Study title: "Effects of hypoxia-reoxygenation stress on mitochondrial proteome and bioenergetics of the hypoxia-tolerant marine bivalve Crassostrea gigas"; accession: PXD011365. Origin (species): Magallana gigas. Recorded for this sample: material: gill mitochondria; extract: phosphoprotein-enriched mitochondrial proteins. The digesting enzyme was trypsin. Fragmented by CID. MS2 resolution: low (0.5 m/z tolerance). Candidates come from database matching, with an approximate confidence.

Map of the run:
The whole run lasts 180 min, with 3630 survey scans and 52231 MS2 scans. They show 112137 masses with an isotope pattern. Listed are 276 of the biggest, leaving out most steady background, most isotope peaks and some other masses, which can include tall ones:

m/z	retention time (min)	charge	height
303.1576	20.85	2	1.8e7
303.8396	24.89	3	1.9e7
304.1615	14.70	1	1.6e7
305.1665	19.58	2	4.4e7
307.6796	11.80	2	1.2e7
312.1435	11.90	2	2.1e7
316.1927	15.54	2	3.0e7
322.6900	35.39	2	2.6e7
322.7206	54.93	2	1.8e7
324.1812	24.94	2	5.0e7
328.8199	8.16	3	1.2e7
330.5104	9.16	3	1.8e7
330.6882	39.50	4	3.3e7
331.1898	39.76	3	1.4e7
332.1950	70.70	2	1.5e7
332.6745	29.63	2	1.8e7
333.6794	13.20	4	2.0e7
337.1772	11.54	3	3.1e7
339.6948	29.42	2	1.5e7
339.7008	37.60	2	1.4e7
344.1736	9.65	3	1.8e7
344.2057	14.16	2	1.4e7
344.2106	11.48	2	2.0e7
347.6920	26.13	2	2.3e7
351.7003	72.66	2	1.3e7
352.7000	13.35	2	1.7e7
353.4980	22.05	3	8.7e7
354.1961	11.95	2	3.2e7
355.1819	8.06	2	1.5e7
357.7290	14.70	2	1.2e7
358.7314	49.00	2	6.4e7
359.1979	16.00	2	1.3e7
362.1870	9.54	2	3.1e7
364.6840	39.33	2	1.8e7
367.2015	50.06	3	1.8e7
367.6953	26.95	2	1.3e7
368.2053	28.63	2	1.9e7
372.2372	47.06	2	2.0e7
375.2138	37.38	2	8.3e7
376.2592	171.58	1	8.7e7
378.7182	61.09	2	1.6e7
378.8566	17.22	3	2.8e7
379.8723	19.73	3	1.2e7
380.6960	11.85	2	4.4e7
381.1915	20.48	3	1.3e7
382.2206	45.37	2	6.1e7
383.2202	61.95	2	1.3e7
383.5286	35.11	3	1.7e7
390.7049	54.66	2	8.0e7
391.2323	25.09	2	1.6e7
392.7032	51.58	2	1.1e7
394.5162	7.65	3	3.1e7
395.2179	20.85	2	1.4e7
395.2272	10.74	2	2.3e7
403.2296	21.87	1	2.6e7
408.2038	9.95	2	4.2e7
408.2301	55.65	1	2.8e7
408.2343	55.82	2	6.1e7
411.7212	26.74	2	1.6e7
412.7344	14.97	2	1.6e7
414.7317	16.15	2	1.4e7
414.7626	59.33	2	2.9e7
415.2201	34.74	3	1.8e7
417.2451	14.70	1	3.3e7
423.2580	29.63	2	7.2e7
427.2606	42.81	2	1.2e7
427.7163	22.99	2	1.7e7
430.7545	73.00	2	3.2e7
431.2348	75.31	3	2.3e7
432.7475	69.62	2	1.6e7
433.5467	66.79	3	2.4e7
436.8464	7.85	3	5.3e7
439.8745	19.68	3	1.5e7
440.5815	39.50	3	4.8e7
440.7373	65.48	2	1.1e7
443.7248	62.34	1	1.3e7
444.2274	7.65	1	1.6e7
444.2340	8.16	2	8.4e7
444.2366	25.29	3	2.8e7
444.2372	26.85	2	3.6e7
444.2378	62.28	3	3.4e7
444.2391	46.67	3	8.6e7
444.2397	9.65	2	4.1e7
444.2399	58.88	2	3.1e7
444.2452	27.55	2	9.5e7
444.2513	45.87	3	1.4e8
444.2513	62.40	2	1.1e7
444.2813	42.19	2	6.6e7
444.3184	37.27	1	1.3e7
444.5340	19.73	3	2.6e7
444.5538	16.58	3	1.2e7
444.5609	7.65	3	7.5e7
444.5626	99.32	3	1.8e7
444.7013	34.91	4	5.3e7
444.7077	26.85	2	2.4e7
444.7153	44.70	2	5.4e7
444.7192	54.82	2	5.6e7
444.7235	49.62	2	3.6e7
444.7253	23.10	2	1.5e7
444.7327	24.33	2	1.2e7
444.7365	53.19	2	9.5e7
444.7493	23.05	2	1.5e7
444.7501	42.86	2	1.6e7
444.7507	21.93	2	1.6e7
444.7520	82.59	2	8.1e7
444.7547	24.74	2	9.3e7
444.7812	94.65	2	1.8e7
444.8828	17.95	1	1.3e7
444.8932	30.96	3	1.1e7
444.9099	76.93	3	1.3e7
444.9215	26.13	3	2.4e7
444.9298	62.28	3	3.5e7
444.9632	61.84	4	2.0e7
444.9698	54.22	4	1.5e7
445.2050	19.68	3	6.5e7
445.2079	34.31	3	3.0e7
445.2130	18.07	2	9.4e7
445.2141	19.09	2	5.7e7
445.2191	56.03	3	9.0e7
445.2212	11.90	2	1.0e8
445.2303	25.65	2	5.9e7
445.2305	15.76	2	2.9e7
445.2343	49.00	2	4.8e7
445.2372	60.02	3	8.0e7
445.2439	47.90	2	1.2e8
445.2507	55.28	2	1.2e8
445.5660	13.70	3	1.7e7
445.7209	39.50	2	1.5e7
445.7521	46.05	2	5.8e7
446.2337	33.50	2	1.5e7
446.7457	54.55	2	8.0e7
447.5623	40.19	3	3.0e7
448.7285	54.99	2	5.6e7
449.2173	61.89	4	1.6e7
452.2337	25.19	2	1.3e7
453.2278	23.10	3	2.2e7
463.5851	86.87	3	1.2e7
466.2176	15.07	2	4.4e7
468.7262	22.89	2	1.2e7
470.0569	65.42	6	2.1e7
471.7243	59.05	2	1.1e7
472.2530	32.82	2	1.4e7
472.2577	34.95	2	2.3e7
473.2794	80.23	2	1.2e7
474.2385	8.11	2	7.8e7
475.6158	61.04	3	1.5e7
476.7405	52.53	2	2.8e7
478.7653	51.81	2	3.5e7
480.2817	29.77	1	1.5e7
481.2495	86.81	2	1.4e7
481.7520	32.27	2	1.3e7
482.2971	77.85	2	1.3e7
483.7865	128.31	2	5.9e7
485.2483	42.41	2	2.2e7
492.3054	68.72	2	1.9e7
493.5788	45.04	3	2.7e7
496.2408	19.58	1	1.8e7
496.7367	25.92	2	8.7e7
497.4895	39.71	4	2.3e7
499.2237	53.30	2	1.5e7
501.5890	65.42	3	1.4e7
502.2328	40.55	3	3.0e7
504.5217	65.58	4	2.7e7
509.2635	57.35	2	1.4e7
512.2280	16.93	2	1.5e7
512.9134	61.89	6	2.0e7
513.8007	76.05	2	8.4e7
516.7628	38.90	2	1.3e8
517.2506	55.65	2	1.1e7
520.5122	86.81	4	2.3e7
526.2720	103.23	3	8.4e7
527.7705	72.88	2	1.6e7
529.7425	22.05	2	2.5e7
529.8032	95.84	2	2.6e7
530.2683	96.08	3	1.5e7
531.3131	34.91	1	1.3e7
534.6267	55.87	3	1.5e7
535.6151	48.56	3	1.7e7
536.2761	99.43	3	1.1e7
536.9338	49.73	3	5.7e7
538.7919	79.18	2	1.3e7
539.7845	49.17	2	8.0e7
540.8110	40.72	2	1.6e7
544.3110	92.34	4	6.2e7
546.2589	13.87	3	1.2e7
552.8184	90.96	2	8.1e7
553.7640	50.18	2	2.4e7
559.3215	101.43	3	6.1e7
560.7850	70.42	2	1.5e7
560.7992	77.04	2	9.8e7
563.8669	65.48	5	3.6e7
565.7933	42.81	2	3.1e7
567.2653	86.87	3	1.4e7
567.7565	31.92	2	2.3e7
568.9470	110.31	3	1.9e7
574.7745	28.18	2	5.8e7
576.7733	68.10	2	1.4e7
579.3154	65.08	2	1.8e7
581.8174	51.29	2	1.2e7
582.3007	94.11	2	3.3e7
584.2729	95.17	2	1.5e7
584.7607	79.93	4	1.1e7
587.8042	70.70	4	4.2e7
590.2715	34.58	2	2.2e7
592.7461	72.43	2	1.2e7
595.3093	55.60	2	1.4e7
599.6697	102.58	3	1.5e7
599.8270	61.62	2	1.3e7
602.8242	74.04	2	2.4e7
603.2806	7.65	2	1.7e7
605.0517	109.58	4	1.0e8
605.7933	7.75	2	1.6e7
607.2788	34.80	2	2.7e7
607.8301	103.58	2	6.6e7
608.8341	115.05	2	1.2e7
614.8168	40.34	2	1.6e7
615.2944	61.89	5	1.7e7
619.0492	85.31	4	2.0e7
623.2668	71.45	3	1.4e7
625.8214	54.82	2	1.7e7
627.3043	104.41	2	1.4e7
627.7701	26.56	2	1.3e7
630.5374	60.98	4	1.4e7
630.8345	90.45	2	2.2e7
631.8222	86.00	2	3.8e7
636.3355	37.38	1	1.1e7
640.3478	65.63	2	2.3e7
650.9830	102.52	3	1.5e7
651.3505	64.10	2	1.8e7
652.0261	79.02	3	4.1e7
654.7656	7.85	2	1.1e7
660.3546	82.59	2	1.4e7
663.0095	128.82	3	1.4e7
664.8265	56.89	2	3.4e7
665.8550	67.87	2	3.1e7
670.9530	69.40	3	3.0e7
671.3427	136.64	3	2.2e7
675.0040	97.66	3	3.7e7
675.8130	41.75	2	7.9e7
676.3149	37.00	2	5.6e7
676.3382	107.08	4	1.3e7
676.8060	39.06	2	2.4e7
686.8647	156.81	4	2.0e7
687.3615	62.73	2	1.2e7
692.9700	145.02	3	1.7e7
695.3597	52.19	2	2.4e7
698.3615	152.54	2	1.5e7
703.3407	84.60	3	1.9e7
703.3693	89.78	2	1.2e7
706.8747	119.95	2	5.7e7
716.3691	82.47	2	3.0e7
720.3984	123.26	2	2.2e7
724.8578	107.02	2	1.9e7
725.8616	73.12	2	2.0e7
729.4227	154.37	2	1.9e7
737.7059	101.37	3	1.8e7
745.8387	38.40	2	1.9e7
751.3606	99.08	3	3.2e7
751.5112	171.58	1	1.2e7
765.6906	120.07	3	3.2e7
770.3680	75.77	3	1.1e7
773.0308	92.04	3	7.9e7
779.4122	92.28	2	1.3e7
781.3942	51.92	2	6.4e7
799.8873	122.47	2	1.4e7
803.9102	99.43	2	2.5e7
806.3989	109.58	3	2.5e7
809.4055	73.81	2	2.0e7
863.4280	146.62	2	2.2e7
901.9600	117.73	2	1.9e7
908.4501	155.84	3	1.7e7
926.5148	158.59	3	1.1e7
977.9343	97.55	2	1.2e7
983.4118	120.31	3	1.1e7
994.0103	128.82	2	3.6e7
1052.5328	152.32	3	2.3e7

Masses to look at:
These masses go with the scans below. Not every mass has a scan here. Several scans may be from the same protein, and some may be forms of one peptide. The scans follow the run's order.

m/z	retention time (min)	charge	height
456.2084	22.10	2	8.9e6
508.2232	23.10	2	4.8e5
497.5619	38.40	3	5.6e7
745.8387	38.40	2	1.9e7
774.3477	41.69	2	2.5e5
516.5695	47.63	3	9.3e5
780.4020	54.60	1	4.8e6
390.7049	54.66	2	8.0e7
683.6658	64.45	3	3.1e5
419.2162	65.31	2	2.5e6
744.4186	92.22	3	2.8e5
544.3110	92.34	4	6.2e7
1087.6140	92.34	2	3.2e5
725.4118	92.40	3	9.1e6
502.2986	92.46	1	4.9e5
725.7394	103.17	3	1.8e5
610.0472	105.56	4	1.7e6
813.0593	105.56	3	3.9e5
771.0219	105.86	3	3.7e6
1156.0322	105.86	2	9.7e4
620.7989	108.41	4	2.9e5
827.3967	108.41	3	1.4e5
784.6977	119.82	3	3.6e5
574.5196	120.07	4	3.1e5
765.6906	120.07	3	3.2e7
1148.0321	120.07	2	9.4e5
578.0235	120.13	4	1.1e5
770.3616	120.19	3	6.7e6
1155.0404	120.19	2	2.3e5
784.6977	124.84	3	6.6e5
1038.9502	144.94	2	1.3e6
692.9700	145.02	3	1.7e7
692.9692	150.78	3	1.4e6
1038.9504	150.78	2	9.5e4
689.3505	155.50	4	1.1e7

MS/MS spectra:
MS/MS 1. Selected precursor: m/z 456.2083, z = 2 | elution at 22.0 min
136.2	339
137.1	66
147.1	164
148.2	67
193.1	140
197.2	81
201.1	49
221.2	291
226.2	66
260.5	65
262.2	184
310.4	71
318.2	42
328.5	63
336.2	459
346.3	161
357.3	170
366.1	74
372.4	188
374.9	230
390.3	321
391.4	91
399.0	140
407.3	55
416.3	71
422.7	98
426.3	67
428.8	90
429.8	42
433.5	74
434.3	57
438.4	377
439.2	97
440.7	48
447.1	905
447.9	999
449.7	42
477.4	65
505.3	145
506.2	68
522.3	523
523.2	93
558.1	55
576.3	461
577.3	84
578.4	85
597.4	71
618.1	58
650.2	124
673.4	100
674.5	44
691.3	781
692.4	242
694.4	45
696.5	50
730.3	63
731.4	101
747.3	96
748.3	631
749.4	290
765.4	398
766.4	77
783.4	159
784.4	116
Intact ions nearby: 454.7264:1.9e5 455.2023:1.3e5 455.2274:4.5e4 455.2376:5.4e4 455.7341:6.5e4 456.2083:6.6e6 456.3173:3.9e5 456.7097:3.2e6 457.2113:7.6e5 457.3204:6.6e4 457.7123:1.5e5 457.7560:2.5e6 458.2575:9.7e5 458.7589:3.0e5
Sequence: YGDADKDK
Confidence: confident, 99%
Lower-ranked matches: none in contention
From: Calreticulin (A0A8W8KPL5, Magallana gigas)
Matched peaks: y1 147.1; y2 262.2; y3 390.3; y4 505.3; y5 576.3; y6 691.3; y6++ 346.3; y7 748.3; y7++ 374.9; b2 221.2; b3 336.2; b4 407.3; b5 522.3; b6 650.2; b7 765.4; y7-H2O 730.3; b3-H2O 318.2; b7-H2O 747.3; a2 193.1; parent-H2O++ 447.1; y3 iso1 391.4; b5 iso1 523.2; y5 iso1 577.3; y6 iso1 692.4; y7 iso1 749.4; b7 iso1 766.4

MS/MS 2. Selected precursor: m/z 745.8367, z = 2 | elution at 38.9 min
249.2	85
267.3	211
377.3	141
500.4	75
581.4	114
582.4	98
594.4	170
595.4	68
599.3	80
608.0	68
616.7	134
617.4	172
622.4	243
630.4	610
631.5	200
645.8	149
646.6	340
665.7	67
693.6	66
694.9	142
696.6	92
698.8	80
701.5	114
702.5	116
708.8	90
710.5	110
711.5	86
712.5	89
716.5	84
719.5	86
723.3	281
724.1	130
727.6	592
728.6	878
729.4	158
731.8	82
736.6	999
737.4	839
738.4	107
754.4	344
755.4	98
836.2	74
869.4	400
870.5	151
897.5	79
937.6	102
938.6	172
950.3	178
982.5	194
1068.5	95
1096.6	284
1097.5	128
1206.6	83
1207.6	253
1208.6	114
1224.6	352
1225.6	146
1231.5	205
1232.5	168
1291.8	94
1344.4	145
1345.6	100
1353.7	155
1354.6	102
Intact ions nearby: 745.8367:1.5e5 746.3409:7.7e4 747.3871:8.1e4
Sequence: HEQNIDC(+57.02)GGGYIK
Confidence: confident, 99%
Lower-ranked matches: none in contention
From: Calreticulin (A0A8W8KPL5, Magallana gigas)
Matched peaks: y6 594.4; y7 754.4; y8 869.4; y9 982.5; y10 1096.6; y11 1224.6; y12 1353.7; b2 267.3; b5 622.4; b7 897.5; b10 1068.5; b11 1231.5; y11-H2O 1206.6; y11-NH3 1207.6; b2-H2O 249.2; b3-H2O 377.3; parent-H2O++ 736.6; y6 iso1 595.4; y7 iso1 755.4; y8 iso1 870.5; y10 iso1 1097.5; y11-NH3 iso1 1208.6; y11 iso1 1225.6; b11 iso1 1232.5; y12 iso1 1354.6

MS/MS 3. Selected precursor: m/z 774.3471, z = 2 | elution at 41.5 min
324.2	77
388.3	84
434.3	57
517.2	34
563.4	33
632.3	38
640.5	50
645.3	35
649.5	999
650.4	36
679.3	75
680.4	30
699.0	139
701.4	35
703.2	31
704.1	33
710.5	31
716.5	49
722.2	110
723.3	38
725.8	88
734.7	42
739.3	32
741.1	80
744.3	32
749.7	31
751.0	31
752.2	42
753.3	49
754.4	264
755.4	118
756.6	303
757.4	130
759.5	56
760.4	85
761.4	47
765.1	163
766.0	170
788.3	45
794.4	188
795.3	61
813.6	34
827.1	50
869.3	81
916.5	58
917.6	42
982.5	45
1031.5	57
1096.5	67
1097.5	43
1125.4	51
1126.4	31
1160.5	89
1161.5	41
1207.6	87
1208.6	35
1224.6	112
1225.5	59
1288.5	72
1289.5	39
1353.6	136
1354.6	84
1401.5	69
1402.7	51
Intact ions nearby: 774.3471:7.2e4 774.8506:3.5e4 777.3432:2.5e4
Against scan 2, the neutral mass is about 57.02 Da heavier. Recurring here: scan 2's y7, y8, y9, y10, y11 and y12. Moved by the same mass: scan 2's b2 to 324.2, b5 to 679.3, b10 to 1125.4, b11 to 1288.5.
Sequence: (+57.02)-HEQNIDC(+57.02)GGGYIK
Confidence: likely, 65%
Lower-ranked matches: H(+57.02)EQNIDC(+57.02)GGGYIK - unlikely, 20%
Same sequence; the site is what is uncertain.
From: Calreticulin (A0A8W8KPL5, Magallana gigas)
Matched peaks for the first candidate: y7 754.4; y8 869.3; y9 982.5; y10 1096.5; y11 1224.6; y12 1353.6; b2 324.2; b5 679.3; b6 794.4; b10 1125.4; b11 1288.5; b12 1401.5; y11-NH3 1207.6; b3-H2O 434.3; b5 iso1 680.4; y7 iso1 755.4; b6 iso1 795.3; b10 iso1 1126.4; y11-NH3 iso1 1208.6; y11 iso1 1225.5; b11 iso1 1289.5; y12 iso1 1354.6; b12 iso1 1402.7

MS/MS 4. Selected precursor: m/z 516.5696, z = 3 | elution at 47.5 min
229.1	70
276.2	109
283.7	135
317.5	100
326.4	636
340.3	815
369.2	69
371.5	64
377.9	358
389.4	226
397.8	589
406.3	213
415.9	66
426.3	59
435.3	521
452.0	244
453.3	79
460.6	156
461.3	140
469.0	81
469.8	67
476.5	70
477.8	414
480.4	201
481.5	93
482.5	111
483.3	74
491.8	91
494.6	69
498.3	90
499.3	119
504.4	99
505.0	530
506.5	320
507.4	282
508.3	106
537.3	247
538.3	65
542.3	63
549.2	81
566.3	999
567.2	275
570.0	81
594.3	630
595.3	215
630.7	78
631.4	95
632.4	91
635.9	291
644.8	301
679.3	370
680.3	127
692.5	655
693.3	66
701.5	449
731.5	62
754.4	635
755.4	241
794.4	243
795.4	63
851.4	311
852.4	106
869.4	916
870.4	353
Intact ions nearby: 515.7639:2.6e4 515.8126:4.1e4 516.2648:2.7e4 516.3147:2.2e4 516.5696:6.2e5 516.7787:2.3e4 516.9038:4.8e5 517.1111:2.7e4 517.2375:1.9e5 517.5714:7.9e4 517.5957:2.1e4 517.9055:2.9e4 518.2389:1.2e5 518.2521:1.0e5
Against scan 2, this peptide measures about 57.03 Da heavier. Shared peaks include that scan's y6, y7 and y8. Moved by the same mass: that scan's b5 to 679.3.
Sequence: (+57.02)-HEQNIDC(+57.02)GGGYIK
Confidence: possible, 55%
Lower-ranked matches: H(+57.02)EQNIDC(+57.02)GGGYIK - unlikely, 10%; another sequence or form - unlikely, 35%
Same sequence; the site is what is uncertain.
From: Calreticulin (A0A8W8KPL5, Magallana gigas), if the peptide is right
Matched peaks for the first candidate: y4 480.4; y5 537.3; y6 594.3; y7 754.4; y7++ 377.9; y8 869.4; y8++ 435.3; y9++ 491.8; b4 566.3; b4++ 283.7; b5 679.3; b5++ 340.3; b6 794.4; b6++ 397.8; b7++ 477.8; b8++ 506.5; b11++ 644.8; b12++ 701.5; y3-NH3 406.3; y8-H2O++ 426.3; b11-H2O++ 635.9; b4-NH3 or y10++ 549.2; y5 iso1 538.3; b4 iso1 567.2; y6 iso1 595.3; b5 iso1 680.3; y7 iso1 755.4; b6 iso1 795.4; y8 iso1 870.4

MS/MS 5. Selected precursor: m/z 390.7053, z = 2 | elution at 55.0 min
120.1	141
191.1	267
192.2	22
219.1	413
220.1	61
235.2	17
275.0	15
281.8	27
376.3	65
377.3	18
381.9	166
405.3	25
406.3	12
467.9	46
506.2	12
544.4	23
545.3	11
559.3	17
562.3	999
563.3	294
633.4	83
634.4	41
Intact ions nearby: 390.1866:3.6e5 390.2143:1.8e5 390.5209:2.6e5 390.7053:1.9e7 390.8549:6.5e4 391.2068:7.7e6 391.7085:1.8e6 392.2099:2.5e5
Sequence: FAWTAGK
Confidence: confident, 99%
Lower-ranked matches: none in contention
From: Calreticulin (A0A8W8KPL5, Magallana gigas)
Matched peaks: y4 376.3; y5 562.3; y5++ 281.8; y6 633.4; b2 219.1; b3 405.3; b4 506.2; y5-H2O 544.4; a2 191.1; parent-H2O++ 381.9; y5 iso1 563.3

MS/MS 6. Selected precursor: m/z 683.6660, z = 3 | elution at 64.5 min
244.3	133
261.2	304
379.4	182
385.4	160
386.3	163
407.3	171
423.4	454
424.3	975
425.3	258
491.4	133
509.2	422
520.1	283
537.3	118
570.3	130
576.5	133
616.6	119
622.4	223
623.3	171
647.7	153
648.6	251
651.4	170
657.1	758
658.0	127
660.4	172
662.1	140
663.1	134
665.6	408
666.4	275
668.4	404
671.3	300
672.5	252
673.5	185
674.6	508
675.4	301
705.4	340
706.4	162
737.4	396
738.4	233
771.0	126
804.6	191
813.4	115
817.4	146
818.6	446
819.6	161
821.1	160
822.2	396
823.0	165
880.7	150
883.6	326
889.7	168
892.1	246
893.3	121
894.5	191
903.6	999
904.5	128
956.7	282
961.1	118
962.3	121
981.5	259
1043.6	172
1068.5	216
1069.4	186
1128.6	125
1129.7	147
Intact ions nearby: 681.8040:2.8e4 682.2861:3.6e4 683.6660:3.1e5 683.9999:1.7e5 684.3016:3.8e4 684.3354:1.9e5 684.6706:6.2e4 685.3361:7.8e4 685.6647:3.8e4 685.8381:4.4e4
Sequence: HEQNIDC(+57.02)GGGYIK(+57.02)LYPK
Confidence: likely, 75%
Lower-ranked matches: another sequence or form - unlikely, 25%
From: Calreticulin (A0A8W8KPL5, Magallana gigas), if the peptide is right
Matched peaks: y2 244.3; y3 407.3; y5 705.4; y6 818.6; y7 981.5; y11++ 657.1; y13++ 771.0; y15++ 892.1; y16++ 956.7; b4 509.2; b5 622.4; b6 737.4; b10 1068.5; b11++ 616.6; b14++ 822.2; b15++ 903.6; b15-H2O++ 894.5; y8++ or y4 520.1; y5 iso1 706.4; b6 iso1 738.4; y6 iso1 819.6; b10 iso1 1069.4

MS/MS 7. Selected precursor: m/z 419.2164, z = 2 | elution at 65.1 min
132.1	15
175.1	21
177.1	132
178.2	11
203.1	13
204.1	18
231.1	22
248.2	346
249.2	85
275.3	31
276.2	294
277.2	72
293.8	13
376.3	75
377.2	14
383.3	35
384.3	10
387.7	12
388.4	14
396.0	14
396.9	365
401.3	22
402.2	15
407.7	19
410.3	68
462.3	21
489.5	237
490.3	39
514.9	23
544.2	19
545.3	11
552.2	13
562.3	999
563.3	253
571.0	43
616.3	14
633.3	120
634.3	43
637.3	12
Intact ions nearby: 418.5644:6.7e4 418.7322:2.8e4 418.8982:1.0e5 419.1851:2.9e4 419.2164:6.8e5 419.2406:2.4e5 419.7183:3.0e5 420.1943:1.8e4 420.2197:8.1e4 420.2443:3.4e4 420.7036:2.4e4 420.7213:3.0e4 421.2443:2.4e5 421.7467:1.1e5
Relative to scan 5, the neutral mass is about 57.02 Da heavier. Recurring here: that scan's y4, y5 and y6. Moved by the same mass: that scan's b2 to 276.2, b3 to 462.3.
Sequence: (+57.02)-FAWTAGK
Confidence: probable, 85%
Lower-ranked matches: another sequence or form - unlikely, 15%
From: Calreticulin (A0A8W8KPL5, Magallana gigas)
Matched peaks: y3 275.3; y4 376.3; y5 562.3; y6 633.3; b2 276.2; b3 462.3; b5 634.3; a1 177.1; a2 248.2; parent-H2O++ 410.3; y4 iso1 377.2

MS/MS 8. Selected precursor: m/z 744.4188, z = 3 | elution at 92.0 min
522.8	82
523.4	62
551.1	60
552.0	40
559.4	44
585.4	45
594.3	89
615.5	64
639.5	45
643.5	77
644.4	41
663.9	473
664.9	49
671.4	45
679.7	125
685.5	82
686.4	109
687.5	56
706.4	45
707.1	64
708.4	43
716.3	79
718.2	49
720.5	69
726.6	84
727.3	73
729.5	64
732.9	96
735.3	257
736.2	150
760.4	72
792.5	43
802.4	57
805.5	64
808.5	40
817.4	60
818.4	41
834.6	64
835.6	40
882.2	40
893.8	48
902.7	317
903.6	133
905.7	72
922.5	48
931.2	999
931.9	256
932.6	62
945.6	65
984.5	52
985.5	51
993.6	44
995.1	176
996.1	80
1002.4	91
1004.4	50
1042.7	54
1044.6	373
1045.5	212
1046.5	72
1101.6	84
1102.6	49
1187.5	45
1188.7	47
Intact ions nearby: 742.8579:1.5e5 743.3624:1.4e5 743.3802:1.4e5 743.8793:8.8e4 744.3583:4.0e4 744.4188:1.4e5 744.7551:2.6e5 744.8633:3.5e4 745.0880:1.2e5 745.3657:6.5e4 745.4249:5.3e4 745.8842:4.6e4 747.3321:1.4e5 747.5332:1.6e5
Sequence: LEKPFSNEGK(+57.02)PLVIQFTVK
Confidence: likely, 70%
Lower-ranked matches: LEKPFSNE(+57.02)GKPLVIQFTVK - unlikely, 5%; LEK(+57.02)PFSNEGKPLVIQFTVK - unlikely, 5%; another sequence or form - unlikely, 20%
Same sequence; the site is what is uncertain.
From: Calreticulin (A0A8W8KPL5, Magallana gigas)
Matched peaks for the first candidate: y6 735.3; y7 834.6; y9 1044.6; y9++ 522.8; y12++ 708.4; y16++ 931.2; y17++ 995.1; y17+++ 663.9; b9 1002.4; b10 1187.5; b10++ 594.3; y6 iso1 736.2; y7 iso1 835.6; y9 iso1 1045.5

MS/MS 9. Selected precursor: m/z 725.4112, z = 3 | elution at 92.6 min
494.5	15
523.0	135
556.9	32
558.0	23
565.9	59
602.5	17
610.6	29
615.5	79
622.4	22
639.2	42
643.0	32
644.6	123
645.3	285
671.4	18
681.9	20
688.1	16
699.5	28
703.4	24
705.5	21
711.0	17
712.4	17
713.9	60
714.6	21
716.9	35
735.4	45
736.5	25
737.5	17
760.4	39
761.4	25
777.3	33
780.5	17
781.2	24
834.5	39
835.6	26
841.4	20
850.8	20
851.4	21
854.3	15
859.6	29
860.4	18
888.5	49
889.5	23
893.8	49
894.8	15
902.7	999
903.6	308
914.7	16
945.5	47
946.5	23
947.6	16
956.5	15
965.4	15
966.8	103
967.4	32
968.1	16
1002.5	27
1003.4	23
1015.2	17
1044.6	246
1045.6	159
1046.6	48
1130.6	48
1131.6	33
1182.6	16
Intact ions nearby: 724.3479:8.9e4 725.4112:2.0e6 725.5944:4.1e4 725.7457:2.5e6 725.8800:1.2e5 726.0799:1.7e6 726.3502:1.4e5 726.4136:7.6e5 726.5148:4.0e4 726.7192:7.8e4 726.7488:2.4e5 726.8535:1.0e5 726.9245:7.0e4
Sequence: LEKPFSNEGKPLVIQFTVK
Confidence: confident, 99%
Lower-ranked matches: none in contention
From: Calreticulin (A0A8W8KPL5, Magallana gigas)
Matched peaks: y5 622.4; y6 735.4; y7 834.5; y9 1044.6; y9++ 523.0; y16++ 902.7; y17++ 966.8; y17+++ 644.6; b8 945.5; b9 1002.5; b10 1130.6; b10++ 565.9; y6 iso1 736.5; y7 iso1 835.6; b8 iso1 946.5; y9 iso1 1045.6; b10 iso1 1131.6

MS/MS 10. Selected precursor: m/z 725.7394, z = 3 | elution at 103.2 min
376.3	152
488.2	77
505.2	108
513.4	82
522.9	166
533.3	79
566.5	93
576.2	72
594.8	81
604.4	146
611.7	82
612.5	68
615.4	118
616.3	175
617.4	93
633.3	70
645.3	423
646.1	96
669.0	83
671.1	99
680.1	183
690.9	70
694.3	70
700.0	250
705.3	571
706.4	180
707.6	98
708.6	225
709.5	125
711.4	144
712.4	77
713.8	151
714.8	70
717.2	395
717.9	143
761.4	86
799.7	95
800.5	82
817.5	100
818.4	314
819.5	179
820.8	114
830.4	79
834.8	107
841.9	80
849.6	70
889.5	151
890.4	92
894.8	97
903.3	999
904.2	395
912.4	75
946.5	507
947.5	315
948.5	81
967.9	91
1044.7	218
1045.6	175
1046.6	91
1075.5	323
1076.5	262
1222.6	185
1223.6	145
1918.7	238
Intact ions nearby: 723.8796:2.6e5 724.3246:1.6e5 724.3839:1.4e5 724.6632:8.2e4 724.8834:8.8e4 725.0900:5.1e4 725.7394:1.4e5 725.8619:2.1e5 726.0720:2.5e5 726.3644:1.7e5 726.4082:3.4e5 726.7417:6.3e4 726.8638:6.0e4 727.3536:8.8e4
Sequence: LEKPFSN(+0.98)EGKPLVIQFTVK
Confidence: likely, 70%
Lower-ranked matches: another sequence or form - unlikely, 30%
From: Calreticulin (A0A8W8KPL5, Magallana gigas), if the peptide is right
Matched peaks: y9 1044.7; y9++ 522.9; y12++ 680.1; y16++ 903.3; y17+++ 645.3; b8 946.5; b10++ 566.5; b15++ 841.9; y5-H2O or b16-H2O+++ 604.4; b5 or y11++ 615.4; b7 or y7-NH3 817.5; y9 iso1 1045.6

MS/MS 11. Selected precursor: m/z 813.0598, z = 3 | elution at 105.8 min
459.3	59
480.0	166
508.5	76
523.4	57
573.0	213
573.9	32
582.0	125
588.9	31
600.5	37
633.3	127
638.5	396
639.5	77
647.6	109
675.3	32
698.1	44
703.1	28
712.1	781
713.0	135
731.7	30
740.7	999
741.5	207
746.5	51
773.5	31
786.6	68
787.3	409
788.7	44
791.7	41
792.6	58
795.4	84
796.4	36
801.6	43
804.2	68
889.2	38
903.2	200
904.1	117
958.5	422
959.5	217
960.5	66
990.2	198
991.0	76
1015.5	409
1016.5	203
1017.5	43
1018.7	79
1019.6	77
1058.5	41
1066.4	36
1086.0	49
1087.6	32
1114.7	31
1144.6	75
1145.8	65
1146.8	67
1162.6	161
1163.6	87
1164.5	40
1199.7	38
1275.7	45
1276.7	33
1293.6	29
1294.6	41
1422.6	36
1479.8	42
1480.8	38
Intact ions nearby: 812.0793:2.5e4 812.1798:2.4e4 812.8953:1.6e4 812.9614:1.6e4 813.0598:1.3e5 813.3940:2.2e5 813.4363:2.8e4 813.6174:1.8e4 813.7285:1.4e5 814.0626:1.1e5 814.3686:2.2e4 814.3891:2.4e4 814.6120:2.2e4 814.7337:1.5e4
Sequence: KLHGDSPYFVMFGPDIC(+71.04)GPGTK
Confidence: probable, 90%
Lower-ranked matches: none in contention
From: Calreticulin (A0A8W8KPL5, Magallana gigas)
Matched peaks: y5 459.3; y6 633.3; y7 746.5; y9 958.5; y9++ 480.0; y10 1015.5; y11 1162.6; y11++ 582.0; y12 1293.6; y12++ 647.6; b10 1144.6; b11 1275.7; b11++ 638.5; b12 1422.6; b12++ 712.1; b13 1479.8; b13++ 740.7; b16++ 903.2; b17++ 990.2; b18++ 1018.7; b10++ or y11-H2O++ 573.0; y9 iso1 959.5; y10 iso1 1016.5; y11 iso1 1163.6; b11 iso1 1276.7; b13 iso1 1480.8

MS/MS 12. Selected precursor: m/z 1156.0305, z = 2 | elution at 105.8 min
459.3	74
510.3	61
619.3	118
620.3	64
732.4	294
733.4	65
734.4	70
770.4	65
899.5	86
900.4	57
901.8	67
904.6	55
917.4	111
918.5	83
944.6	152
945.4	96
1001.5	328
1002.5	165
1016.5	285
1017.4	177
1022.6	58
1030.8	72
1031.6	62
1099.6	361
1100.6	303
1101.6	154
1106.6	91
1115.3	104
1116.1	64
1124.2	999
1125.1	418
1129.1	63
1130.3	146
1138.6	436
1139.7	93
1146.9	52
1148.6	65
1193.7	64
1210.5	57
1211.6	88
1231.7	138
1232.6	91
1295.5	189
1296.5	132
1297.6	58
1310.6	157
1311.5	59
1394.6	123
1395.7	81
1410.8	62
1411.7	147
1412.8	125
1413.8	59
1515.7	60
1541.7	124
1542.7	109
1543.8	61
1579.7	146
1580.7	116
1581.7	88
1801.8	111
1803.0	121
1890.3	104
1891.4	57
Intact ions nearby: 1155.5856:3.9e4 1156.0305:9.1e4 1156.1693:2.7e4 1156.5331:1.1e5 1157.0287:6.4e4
Sequence: LHGDSPYFVM(+15.99)FGPDIC(+57.02)GPGTK
Confidence: confident, 99%
Lower-ranked matches: none in contention
From: Calreticulin (A0A8W8KPL5, Magallana gigas)
Matched peaks: y5 459.3; y6 619.3; y7 732.4; y9 944.6; y10 1001.5; y11 1148.6; y12 1295.5; y13 1394.6; y14 1541.7; y16 1801.8; y20++ 1099.6; b5 510.3; b7 770.4; b8 917.4; b9 1016.5; b11 1310.6; b14 1579.7; b8-H2O 899.5; parent-H2O++ 1146.9; y7 iso1 733.4; b8-H2O iso1 900.4; b8 iso1 918.5; y9 iso1 945.4; y10 iso1 1002.5; b9 iso1 1017.4; y12 iso1 1296.5; b11 iso1 1311.5; y13 iso1 1395.7; y14 iso1 1542.7; b14 iso1 1580.7; y16 iso1 1803.0

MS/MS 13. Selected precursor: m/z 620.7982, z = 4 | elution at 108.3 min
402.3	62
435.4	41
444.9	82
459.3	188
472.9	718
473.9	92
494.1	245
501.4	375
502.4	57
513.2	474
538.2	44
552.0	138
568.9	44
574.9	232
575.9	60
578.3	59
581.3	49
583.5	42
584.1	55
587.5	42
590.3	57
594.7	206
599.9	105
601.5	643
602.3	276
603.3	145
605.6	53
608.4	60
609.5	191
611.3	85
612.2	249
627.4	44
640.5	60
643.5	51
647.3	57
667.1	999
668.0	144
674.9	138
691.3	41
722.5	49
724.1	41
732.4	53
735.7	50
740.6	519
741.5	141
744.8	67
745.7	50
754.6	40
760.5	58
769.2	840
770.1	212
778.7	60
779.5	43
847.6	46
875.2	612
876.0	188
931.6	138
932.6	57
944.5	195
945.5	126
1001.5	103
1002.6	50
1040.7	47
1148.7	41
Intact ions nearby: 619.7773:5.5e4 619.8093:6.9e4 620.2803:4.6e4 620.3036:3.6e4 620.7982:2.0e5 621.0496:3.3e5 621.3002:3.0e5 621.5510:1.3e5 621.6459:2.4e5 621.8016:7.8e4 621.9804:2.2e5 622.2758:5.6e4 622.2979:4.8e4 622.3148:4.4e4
Sequence: (+57.02)-KLHGDSPYFVMFGPDIC(+57.02)GPGTK
Confidence: possible, 45%
Lower-ranked matches: KLH(+57.02)GDSPYFVMFGPDIC(+57.02)GPGTK - unlikely, 15%; KLHGD(+57.02)SPYFVMFGPDIC(+57.02)GPGTK - unlikely, 5%; another sequence or form - unlikely, 35%
Same sequence; the site is what is uncertain.
From: Calreticulin (A0A8W8KPL5, Magallana gigas), if the peptide is right
Matched peaks for the first candidate: y4 402.3; y5 459.3; y7 732.4; y8 847.6; y9 944.5; y9++ 472.9; y10 1001.5; y10++ 501.4; y11++ 574.9; y12++ 640.5; b5 608.4; b9++ 552.0; b10++ 601.5; b11++ 667.1; b11+++ 444.9; b12++ 740.6; b12+++ 494.1; b13++ 769.2; b13+++ 513.2; b15++ 875.2; b16++ 931.6; b17+++ 674.9; b5-H2O 590.3; y9 iso1 945.5; y10 iso1 1002.6

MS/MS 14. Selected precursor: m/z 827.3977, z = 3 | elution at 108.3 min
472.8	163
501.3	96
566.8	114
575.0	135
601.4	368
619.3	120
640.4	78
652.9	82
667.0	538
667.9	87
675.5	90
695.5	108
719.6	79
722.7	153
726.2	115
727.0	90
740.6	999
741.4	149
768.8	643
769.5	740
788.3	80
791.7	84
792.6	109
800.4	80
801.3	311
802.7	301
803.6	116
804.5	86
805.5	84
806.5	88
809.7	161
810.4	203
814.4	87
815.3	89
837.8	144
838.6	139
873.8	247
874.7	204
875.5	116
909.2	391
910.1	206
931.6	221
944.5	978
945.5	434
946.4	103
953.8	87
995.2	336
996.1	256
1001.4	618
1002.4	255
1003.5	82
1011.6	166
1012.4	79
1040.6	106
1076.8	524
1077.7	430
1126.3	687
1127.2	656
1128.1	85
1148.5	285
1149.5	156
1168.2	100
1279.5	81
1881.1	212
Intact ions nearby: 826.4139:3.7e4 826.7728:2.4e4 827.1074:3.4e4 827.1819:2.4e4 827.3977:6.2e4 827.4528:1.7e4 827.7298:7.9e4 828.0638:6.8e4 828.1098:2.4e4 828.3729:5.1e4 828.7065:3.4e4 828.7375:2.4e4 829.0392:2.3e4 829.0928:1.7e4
Sequence: (+57.02)-KLHGDSPYFVMFGPDIC(+57.02)GPGTK
Confidence: unlikely, 25%
Lower-ranked matches: KLH(+57.02)GDSPYFVMFGPDIC(+57.02)GPGTK - unlikely, 5%; another sequence or form - likely, 70%
Same sequence; the site is what is uncertain.
From: Calreticulin (A0A8W8KPL5, Magallana gigas), if the peptide is right
Matched peaks for the first candidate: y6 619.3; y9 944.5; y9++ 472.8; y10 1001.4; y10++ 501.3; y11 1148.5; y11++ 575.0; y12 1279.5; y12++ 640.4; b6 695.5; b7 792.6; b10++ 601.4; b11++ 667.0; b12++ 740.6; b13++ 768.8; b16++ 931.6; b17++ 1011.6; b19+++ 726.2; y9 iso1 945.5; y10 iso1 1002.4; y11 iso1 1149.5

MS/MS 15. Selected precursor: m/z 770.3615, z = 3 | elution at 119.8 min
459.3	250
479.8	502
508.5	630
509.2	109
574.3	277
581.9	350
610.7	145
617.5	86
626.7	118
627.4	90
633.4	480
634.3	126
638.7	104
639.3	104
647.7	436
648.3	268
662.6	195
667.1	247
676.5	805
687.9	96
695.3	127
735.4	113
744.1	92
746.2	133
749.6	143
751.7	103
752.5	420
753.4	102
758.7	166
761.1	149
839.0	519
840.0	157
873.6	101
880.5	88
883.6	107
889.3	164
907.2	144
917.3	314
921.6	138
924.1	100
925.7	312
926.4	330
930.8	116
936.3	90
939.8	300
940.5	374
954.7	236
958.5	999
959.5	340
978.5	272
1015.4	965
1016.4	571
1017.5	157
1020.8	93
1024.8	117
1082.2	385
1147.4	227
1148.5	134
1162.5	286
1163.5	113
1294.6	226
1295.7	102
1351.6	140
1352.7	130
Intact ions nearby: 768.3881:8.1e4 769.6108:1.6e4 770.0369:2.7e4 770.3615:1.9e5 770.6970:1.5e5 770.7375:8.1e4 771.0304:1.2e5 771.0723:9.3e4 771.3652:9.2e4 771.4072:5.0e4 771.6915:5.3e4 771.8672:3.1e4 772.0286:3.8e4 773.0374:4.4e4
Relative to scan 11, the neutral mass is about 128.09 Da lighter. Recurring here: scan 11's y6, y7, y9, y9++, y10, y11 and y11++. Shifted by that mass, divided by the ion's charge: scan 11's b11 to 1147.4 (b10 here), b11++ to 574.3 (b10++ here), b12 to 1294.6 (b11 here), b13 to 1351.6 (b12 here), b13++ to 676.5 (b12++ here).
Sequence: LHGDSPYFVMFGPDIC(+71.04)GPGTK
Confidence: probable, 90%
Lower-ranked matches: none in contention
From: Calreticulin (A0A8W8KPL5, Magallana gigas)
Matched peaks: y6 633.4; y7 746.2; y9 958.5; y9++ 479.8; y10 1015.4; y10++ 508.5; y11 1162.5; y11++ 581.9; b10 1147.4; b10++ 574.3; b11 1294.6; b12 1351.6; b12++ 676.5; b15++ 839.0; b16++ 926.4; b20++ 1082.2; a8 889.3; b8++ or y5 459.3; b11++ or y12++ 647.7; y6 iso1 634.3; y9 iso1 959.5; b10 iso1 1148.5; y11 iso1 1163.5; b11 iso1 1295.7; b12 iso1 1352.7

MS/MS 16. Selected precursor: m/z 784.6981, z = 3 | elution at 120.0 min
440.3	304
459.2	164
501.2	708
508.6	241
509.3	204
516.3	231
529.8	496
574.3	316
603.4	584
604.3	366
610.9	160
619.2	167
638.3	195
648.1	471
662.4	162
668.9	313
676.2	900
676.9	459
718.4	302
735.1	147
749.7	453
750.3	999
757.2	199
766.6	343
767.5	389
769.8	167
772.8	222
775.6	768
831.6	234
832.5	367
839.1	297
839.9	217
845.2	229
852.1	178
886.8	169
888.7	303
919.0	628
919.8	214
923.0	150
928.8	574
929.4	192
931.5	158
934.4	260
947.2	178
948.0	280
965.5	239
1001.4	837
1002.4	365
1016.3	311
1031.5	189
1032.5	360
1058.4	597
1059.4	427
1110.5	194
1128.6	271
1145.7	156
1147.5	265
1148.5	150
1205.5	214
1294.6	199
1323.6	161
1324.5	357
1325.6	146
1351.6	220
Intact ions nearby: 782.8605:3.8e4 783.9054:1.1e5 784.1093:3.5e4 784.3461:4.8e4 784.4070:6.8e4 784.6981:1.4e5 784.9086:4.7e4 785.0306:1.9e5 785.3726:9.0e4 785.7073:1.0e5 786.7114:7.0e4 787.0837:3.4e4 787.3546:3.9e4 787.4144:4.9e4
Sequence: no peptide assigned

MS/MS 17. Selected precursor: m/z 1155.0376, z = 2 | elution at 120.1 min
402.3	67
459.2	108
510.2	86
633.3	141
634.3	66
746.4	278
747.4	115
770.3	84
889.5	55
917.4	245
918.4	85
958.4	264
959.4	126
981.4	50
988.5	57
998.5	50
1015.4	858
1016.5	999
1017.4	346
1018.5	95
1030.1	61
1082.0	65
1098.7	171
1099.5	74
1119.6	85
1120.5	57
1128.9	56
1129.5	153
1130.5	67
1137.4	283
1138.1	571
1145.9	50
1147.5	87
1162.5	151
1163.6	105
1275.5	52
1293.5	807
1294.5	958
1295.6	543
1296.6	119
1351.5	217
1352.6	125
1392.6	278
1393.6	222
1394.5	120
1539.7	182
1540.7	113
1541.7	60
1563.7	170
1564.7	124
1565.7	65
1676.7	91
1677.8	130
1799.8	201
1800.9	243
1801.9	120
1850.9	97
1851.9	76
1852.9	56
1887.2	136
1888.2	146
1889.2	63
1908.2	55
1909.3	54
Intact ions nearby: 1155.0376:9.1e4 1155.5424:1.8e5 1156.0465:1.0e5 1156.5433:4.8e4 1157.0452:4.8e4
Same neutral mass as scan 15, in a different charge state and at about the same time. The peaks in common include that scan's b11, b12, b20++, y6, y7, y9, y10 and y11.
Sequence: LHGDSPYFVMFGPDIC(+71.04)GPGTK
Confidence: probable, 90%
Lower-ranked matches: none in contention
From: Calreticulin (A0A8W8KPL5, Magallana gigas)
Matched peaks: y4 402.3; y5 459.2; y6 633.3; y7 746.4; y9 958.4; y10 1015.4; y11 1162.5; y12 1293.5; y13 1392.6; y14 1539.7; y16 1799.8; y19++ 1030.1; y20++ 1098.7; b5 510.2; b7 770.3; b8 917.4; b9 1016.5; b10 1147.5; b11 1294.5; b12 1351.5; b14 1563.7; b15 1676.7; b16 1850.9; b20++ 1082.0; y12-H2O 1275.5; b10-H2O 1129.5; a8 889.5; a9 988.5; parent-H2O++ 1145.9; y6 iso1 634.3; y7 iso1 747.4; b8 iso1 918.4; y9 iso1 959.4; b9 iso1 1017.4; y11 iso1 1163.6; b11 iso1 1295.6; b12 iso1 1352.6; y13 iso1 1393.6; y14 iso1 1540.7; b14 iso1 1564.7; y16 iso1 1800.9; b16 iso1 1851.9

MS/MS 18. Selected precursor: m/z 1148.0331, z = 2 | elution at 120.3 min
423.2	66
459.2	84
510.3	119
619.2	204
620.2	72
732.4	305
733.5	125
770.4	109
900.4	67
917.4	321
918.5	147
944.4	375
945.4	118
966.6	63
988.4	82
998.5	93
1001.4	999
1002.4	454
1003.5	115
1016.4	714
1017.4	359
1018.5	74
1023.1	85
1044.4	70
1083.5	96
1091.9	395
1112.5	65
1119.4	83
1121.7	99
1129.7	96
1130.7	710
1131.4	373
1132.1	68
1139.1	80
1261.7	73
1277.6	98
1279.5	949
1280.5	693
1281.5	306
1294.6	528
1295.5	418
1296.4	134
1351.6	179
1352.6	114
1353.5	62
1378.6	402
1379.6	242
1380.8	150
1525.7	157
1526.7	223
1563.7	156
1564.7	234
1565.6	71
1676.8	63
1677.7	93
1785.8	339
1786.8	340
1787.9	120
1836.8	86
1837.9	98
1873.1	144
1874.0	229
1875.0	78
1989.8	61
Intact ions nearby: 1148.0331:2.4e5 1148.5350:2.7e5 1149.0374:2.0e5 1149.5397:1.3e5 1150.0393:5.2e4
Against scan 17, this peptide measures about 14.01 Da lighter. Shared peaks include scan 17's b7, b8, b9, b11, b12, b14, b15 and y5. Shifted by that mass: that scan's b16 to 1836.8, y6 to 619.2, y7 to 732.4, y9 to 944.4, y10 to 1001.4.
Sequence: LHGDSPYFVMFGPDIC(+57.02)GPGTK
Confidence: confident, 99%
Lower-ranked matches: none in contention
From: Calreticulin (A0A8W8KPL5, Magallana gigas)
Matched peaks: y5 459.2; y6 619.2; y7 732.4; y9 944.4; y10 1001.4; y12 1279.5; y13 1378.6; y14 1525.7; y16 1785.8; y19++ 1023.1; y20++ 1091.9; b4 423.2; b5 510.3; b7 770.4; b8 917.4; b9 1016.4; b11 1294.6; b12 1351.6; b14 1563.7; b15 1676.8; b16 1836.8; y12-H2O 1261.7; b8-NH3 900.4; b9-H2O 998.5; a9 988.4; parent-H2O++ 1139.1; y6 iso1 620.2; y7 iso1 733.5; b8 iso1 918.5; y9 iso1 945.4; y10 iso1 1002.4; b9 iso1 1017.4; y12 iso1 1280.5; b11 iso1 1295.5; b12 iso1 1352.6; y13 iso1 1379.6; y16 iso1 1786.8; b16 iso1 1837.9

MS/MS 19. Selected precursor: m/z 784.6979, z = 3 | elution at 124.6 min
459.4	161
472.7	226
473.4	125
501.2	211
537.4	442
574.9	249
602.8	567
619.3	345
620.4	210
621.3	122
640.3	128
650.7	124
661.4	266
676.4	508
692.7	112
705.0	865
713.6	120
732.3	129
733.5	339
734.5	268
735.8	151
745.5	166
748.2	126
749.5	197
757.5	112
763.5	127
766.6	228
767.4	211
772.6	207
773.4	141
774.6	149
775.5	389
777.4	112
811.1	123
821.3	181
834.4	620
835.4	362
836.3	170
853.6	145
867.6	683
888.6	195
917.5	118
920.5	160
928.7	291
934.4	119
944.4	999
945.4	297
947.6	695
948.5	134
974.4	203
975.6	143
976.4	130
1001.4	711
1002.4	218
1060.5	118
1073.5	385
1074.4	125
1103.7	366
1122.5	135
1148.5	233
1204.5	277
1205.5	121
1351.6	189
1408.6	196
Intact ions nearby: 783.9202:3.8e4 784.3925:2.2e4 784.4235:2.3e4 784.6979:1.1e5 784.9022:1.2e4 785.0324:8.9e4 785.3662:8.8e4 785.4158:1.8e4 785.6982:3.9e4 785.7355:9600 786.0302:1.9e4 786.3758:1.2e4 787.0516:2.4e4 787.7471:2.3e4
Sequence: LH(+57.02)GDSPYFVMFGPDIC(+57.02)GPGTK
Confidence: unlikely, 30%
Lower-ranked matches: (+57.02)-LHGDSPYFVMFGPDIC(+57.02)GPGTK - unlikely, 15%; LHGD(+57.02)SPYFVMFGPDIC(+57.02)GPGTK - unlikely, 10%; another sequence or form - possible, 45%
Same sequence; the site is what is uncertain.
From: Calreticulin (A0A8W8KPL5, Magallana gigas), if the peptide is right
Matched peaks for the first candidate: y6 619.3; y7 732.3; y9 944.4; y9++ 472.7; y10 1001.4; y10++ 501.2; y11 1148.5; y11++ 574.9; y12++ 640.3; y14++ 763.5; b8 974.4; b9 1073.5; b9++ 537.4; b10 1204.5; b10++ 602.8; b11 1351.6; b11++ 676.4; b12 1408.6; b12++ 705.0; b14++ 811.1; b15++ 867.6; b16++ 947.6; b20++ 1103.7; y9 iso1 945.4; b8 iso1 975.6; y10 iso1 1002.4; b9 iso1 1074.4; b10 iso1 1205.5

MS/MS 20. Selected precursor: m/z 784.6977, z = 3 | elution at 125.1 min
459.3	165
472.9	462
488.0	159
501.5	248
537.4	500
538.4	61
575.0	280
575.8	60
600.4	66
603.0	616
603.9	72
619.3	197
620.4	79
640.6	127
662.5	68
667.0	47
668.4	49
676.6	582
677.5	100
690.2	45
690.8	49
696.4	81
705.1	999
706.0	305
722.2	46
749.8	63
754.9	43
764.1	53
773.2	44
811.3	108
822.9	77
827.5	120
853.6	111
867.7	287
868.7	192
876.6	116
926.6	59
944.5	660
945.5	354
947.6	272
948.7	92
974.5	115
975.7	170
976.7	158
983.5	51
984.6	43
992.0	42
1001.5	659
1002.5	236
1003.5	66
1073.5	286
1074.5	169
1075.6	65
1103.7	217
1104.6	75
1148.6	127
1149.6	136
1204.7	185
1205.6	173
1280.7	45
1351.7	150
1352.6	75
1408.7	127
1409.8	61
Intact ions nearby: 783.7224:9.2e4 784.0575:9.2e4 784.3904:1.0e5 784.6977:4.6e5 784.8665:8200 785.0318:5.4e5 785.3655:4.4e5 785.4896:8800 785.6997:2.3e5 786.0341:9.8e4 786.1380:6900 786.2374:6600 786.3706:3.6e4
Sequence: LH(+57.02)GDSPYFVMFGPDIC(+57.02)GPGTK
Confidence: unlikely, 30%
Lower-ranked matches: (+57.02)-LHGDSPYFVMFGPDIC(+57.02)GPGTK - unlikely, 15%; LHGD(+57.02)SPYFVMFGPDIC(+57.02)GPGTK - unlikely, 10%; another sequence or form - possible, 45%
Same sequence; the site is what is uncertain.
From: Calreticulin (A0A8W8KPL5, Magallana gigas), if the peptide is right
Matched peaks for the first candidate: y5 459.3; y6 619.3; y9 944.5; y9++ 472.9; y10 1001.5; y10++ 501.5; y11 1148.6; y11++ 575.0; y12++ 640.6; b7 827.5; b8 974.5; b8++ 488.0; b9 1073.5; b9++ 537.4; b10 1204.7; b10++ 603.0; b11 1351.7; b11++ 676.6; b12 1408.7; b12++ 705.1; b14++ 811.3; b15++ 867.7; b16++ 947.6; b20++ 1103.7; y10-H2O 983.5; y6 iso1 620.4; y9 iso1 945.5; y10 iso1 1002.5; b9 iso1 1074.5; b10 iso1 1205.6; b11 iso1 1352.6; b12 iso1 1409.8

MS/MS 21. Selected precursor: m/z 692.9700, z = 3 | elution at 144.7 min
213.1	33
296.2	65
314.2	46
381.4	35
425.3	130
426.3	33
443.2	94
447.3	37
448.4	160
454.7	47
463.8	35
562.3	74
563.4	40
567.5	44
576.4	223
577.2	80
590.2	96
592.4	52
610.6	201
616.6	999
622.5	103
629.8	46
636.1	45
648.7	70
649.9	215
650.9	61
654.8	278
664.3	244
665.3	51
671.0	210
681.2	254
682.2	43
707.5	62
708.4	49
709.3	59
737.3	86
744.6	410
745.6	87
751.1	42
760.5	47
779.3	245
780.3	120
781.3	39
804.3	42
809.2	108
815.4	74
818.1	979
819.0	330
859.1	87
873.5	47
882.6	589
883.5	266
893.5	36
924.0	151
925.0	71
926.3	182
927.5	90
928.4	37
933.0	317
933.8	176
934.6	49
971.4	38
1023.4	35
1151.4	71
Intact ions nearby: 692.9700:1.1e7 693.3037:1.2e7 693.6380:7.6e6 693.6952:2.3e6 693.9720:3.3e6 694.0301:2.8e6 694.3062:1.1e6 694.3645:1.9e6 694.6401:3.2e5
Sequence: DPTEFFREEFDSESWR
Confidence: confident, 99%
Lower-ranked matches: none in contention
From: Calreticulin (A0A8W8KPL5, Magallana gigas)
Matched peaks: y3 448.4; y4 577.2; y5 664.3; y6 779.3; y7 926.3; y7++ 463.8; y10++ 671.0; y11++ 744.6; y12++ 818.1; y13++ 882.6; y14++ 933.0; y14+++ 622.5; y15+++ 654.8; b2 213.1; b3 314.2; b4 443.2; b5 590.2; b6 737.3; b7 893.5; b9 1151.4; b9++ 576.4; b10++ 649.9; b11++ 707.5; b13++ 815.4; b14++ 859.1; y13-H2O++ 873.5; y14-H2O++ 924.0; b4-H2O 425.3; a5 562.3; a6 709.3; b4-H2O iso1 426.3; y5 iso1 665.3; y6 iso1 780.3; y7 iso1 927.5

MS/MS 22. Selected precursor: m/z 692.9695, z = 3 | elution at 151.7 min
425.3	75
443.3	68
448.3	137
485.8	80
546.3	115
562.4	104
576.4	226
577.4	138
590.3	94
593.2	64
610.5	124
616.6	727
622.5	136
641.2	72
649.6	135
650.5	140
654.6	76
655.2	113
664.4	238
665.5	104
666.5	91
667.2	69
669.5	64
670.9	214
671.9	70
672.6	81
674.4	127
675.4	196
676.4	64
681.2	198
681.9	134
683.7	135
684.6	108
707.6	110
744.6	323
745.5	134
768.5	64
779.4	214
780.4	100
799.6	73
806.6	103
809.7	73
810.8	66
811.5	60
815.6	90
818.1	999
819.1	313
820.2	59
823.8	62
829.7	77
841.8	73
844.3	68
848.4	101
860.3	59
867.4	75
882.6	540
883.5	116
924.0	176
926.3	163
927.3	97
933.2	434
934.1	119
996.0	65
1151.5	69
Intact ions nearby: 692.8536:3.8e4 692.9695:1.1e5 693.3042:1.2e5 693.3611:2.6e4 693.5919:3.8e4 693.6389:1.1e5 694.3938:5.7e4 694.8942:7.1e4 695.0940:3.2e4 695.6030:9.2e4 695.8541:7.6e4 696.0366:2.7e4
The same precursor as scan 21, but 7 min later. Shared peaks include that scan's y4, y5, y6, y10++, y11++, y12++, y13++ and y14++.
Sequence: DPTEFFREEFDSESWR
Confidence: confident, 99%
Lower-ranked matches: none in contention
From: Calreticulin (A0A8W8KPL5, Magallana gigas)
Matched peaks: y3 448.3; y4 577.4; y5 664.4; y6 779.4; y10++ 670.9; y11++ 744.6; y12++ 818.1; y13++ 882.6; y14++ 933.2; b4 443.3; b5 590.3; b9 1151.5; b9++ 576.4; b11++ 707.6; b13++ 815.6; y14-H2O++ 924.0; b4-H2O 425.3; b13-H2O++ 806.6; y5 iso1 665.5; y6 iso1 780.4

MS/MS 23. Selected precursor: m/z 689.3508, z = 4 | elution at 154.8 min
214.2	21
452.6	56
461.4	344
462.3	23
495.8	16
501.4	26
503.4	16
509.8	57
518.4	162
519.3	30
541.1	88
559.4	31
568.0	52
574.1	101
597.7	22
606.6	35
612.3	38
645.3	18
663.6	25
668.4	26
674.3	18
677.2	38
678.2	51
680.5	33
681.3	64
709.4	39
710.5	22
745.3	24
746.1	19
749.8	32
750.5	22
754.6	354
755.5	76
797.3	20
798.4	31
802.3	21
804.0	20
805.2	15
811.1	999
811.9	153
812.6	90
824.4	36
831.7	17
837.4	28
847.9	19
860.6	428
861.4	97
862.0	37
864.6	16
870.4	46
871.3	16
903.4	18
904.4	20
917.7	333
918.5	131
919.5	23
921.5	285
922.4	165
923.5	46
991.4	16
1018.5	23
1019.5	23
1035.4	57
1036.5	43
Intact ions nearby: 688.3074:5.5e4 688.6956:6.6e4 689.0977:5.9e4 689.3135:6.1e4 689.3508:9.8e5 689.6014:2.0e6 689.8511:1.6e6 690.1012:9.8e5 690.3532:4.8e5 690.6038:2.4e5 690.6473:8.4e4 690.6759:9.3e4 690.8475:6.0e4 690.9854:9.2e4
Sequence: none found

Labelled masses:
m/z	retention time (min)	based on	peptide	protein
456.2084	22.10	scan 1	YGDADKDK	Calreticulin (A0A8W8KPL5)
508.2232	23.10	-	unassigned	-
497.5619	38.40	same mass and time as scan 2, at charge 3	HEQNIDC(+57.02)GGGYIK	Calreticulin (A0A8W8KPL5)
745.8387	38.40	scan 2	HEQNIDC(+57.02)GGGYIK	Calreticulin (A0A8W8KPL5)
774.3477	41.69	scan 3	(+57.02)-HEQNIDC(+57.02)GGGYIK (site uncertain)	Calreticulin (A0A8W8KPL5)
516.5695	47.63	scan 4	(+57.02)-HEQNIDC(+57.02)GGGYIK (uncertain)	Calreticulin (A0A8W8KPL5), if the peptide is right
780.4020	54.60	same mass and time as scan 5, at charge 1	FAWTAGK	Calreticulin (A0A8W8KPL5)
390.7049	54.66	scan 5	FAWTAGK	Calreticulin (A0A8W8KPL5)
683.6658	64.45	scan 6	HEQNIDC(+57.02)GGGYIK(+57.02)LYPK (uncertain)	Calreticulin (A0A8W8KPL5), if the peptide is right
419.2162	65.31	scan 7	(+57.02)-FAWTAGK	Calreticulin (A0A8W8KPL5)
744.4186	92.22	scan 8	LEKPFSNEGK(+57.02)PLVIQFTVK (site uncertain)	Calreticulin (A0A8W8KPL5)
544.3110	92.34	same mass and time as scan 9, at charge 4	LEKPFSNEGKPLVIQFTVK	Calreticulin (A0A8W8KPL5)
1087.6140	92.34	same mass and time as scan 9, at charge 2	LEKPFSNEGKPLVIQFTVK	Calreticulin (A0A8W8KPL5)
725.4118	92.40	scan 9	LEKPFSNEGKPLVIQFTVK	Calreticulin (A0A8W8KPL5)
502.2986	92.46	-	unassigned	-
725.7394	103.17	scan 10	LEKPFSN(+0.98)EGKPLVIQFTVK (uncertain)	Calreticulin (A0A8W8KPL5), if the peptide is right
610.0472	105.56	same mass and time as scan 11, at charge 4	KLHGDSPYFVMFGPDIC(+71.04)GPGTK	Calreticulin (A0A8W8KPL5)
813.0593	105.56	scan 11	KLHGDSPYFVMFGPDIC(+71.04)GPGTK	Calreticulin (A0A8W8KPL5)
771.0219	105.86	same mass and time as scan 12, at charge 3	LHGDSPYFVM(+15.99)FGPDIC(+57.02)GPGTK	Calreticulin (A0A8W8KPL5)
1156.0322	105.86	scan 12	LHGDSPYFVM(+15.99)FGPDIC(+57.02)GPGTK	Calreticulin (A0A8W8KPL5)
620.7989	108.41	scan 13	(+57.02)-KLHGDSPYFVMFGPDIC(+57.02)GPGTK (only a guess)	Calreticulin (A0A8W8KPL5), if the peptide is right
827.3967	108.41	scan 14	(+57.02)-KLHGDSPYFVMFGPDIC(+57.02)GPGTK (only a guess)	Calreticulin (A0A8W8KPL5), if the peptide is right
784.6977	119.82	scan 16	unassigned	-
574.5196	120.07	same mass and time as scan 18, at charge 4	LHGDSPYFVMFGPDIC(+57.02)GPGTK	Calreticulin (A0A8W8KPL5)
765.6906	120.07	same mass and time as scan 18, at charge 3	LHGDSPYFVMFGPDIC(+57.02)GPGTK	Calreticulin (A0A8W8KPL5)
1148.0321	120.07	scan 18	LHGDSPYFVMFGPDIC(+57.02)GPGTK	Calreticulin (A0A8W8KPL5)
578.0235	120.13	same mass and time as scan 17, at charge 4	LHGDSPYFVMFGPDIC(+71.04)GPGTK	Calreticulin (A0A8W8KPL5)
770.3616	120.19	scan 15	LHGDSPYFVMFGPDIC(+71.04)GPGTK	Calreticulin (A0A8W8KPL5)
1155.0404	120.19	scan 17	LHGDSPYFVMFGPDIC(+71.04)GPGTK	Calreticulin (A0A8W8KPL5)
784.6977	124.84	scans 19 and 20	LH(+57.02)GDSPYFVMFGPDIC(+57.02)GPGTK (only a guess)	Calreticulin (A0A8W8KPL5), if the peptide is right
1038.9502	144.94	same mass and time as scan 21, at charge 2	DPTEFFREEFDSESWR	Calreticulin (A0A8W8KPL5)
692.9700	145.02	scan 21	DPTEFFREEFDSESWR	Calreticulin (A0A8W8KPL5)
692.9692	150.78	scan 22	DPTEFFREEFDSESWR	Calreticulin (A0A8W8KPL5)
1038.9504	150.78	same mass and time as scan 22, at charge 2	DPTEFFREEFDSESWR	Calreticulin (A0A8W8KPL5)
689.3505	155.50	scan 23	unassigned	-

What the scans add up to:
- Scans 1, 2, 3, 5, 7, 8, 9, 11, 12, 15, 17, 18, 21 and 22: 7 peptides of Calreticulin (A0A8W8KPL5, Magallana gigas). These scans cover residues 45-60, 76-82, 84-91, 108-139 and 149-170 of its 442 residues. Scans 4, 6, 10, 13, 14, 19 and 20 may belong here too.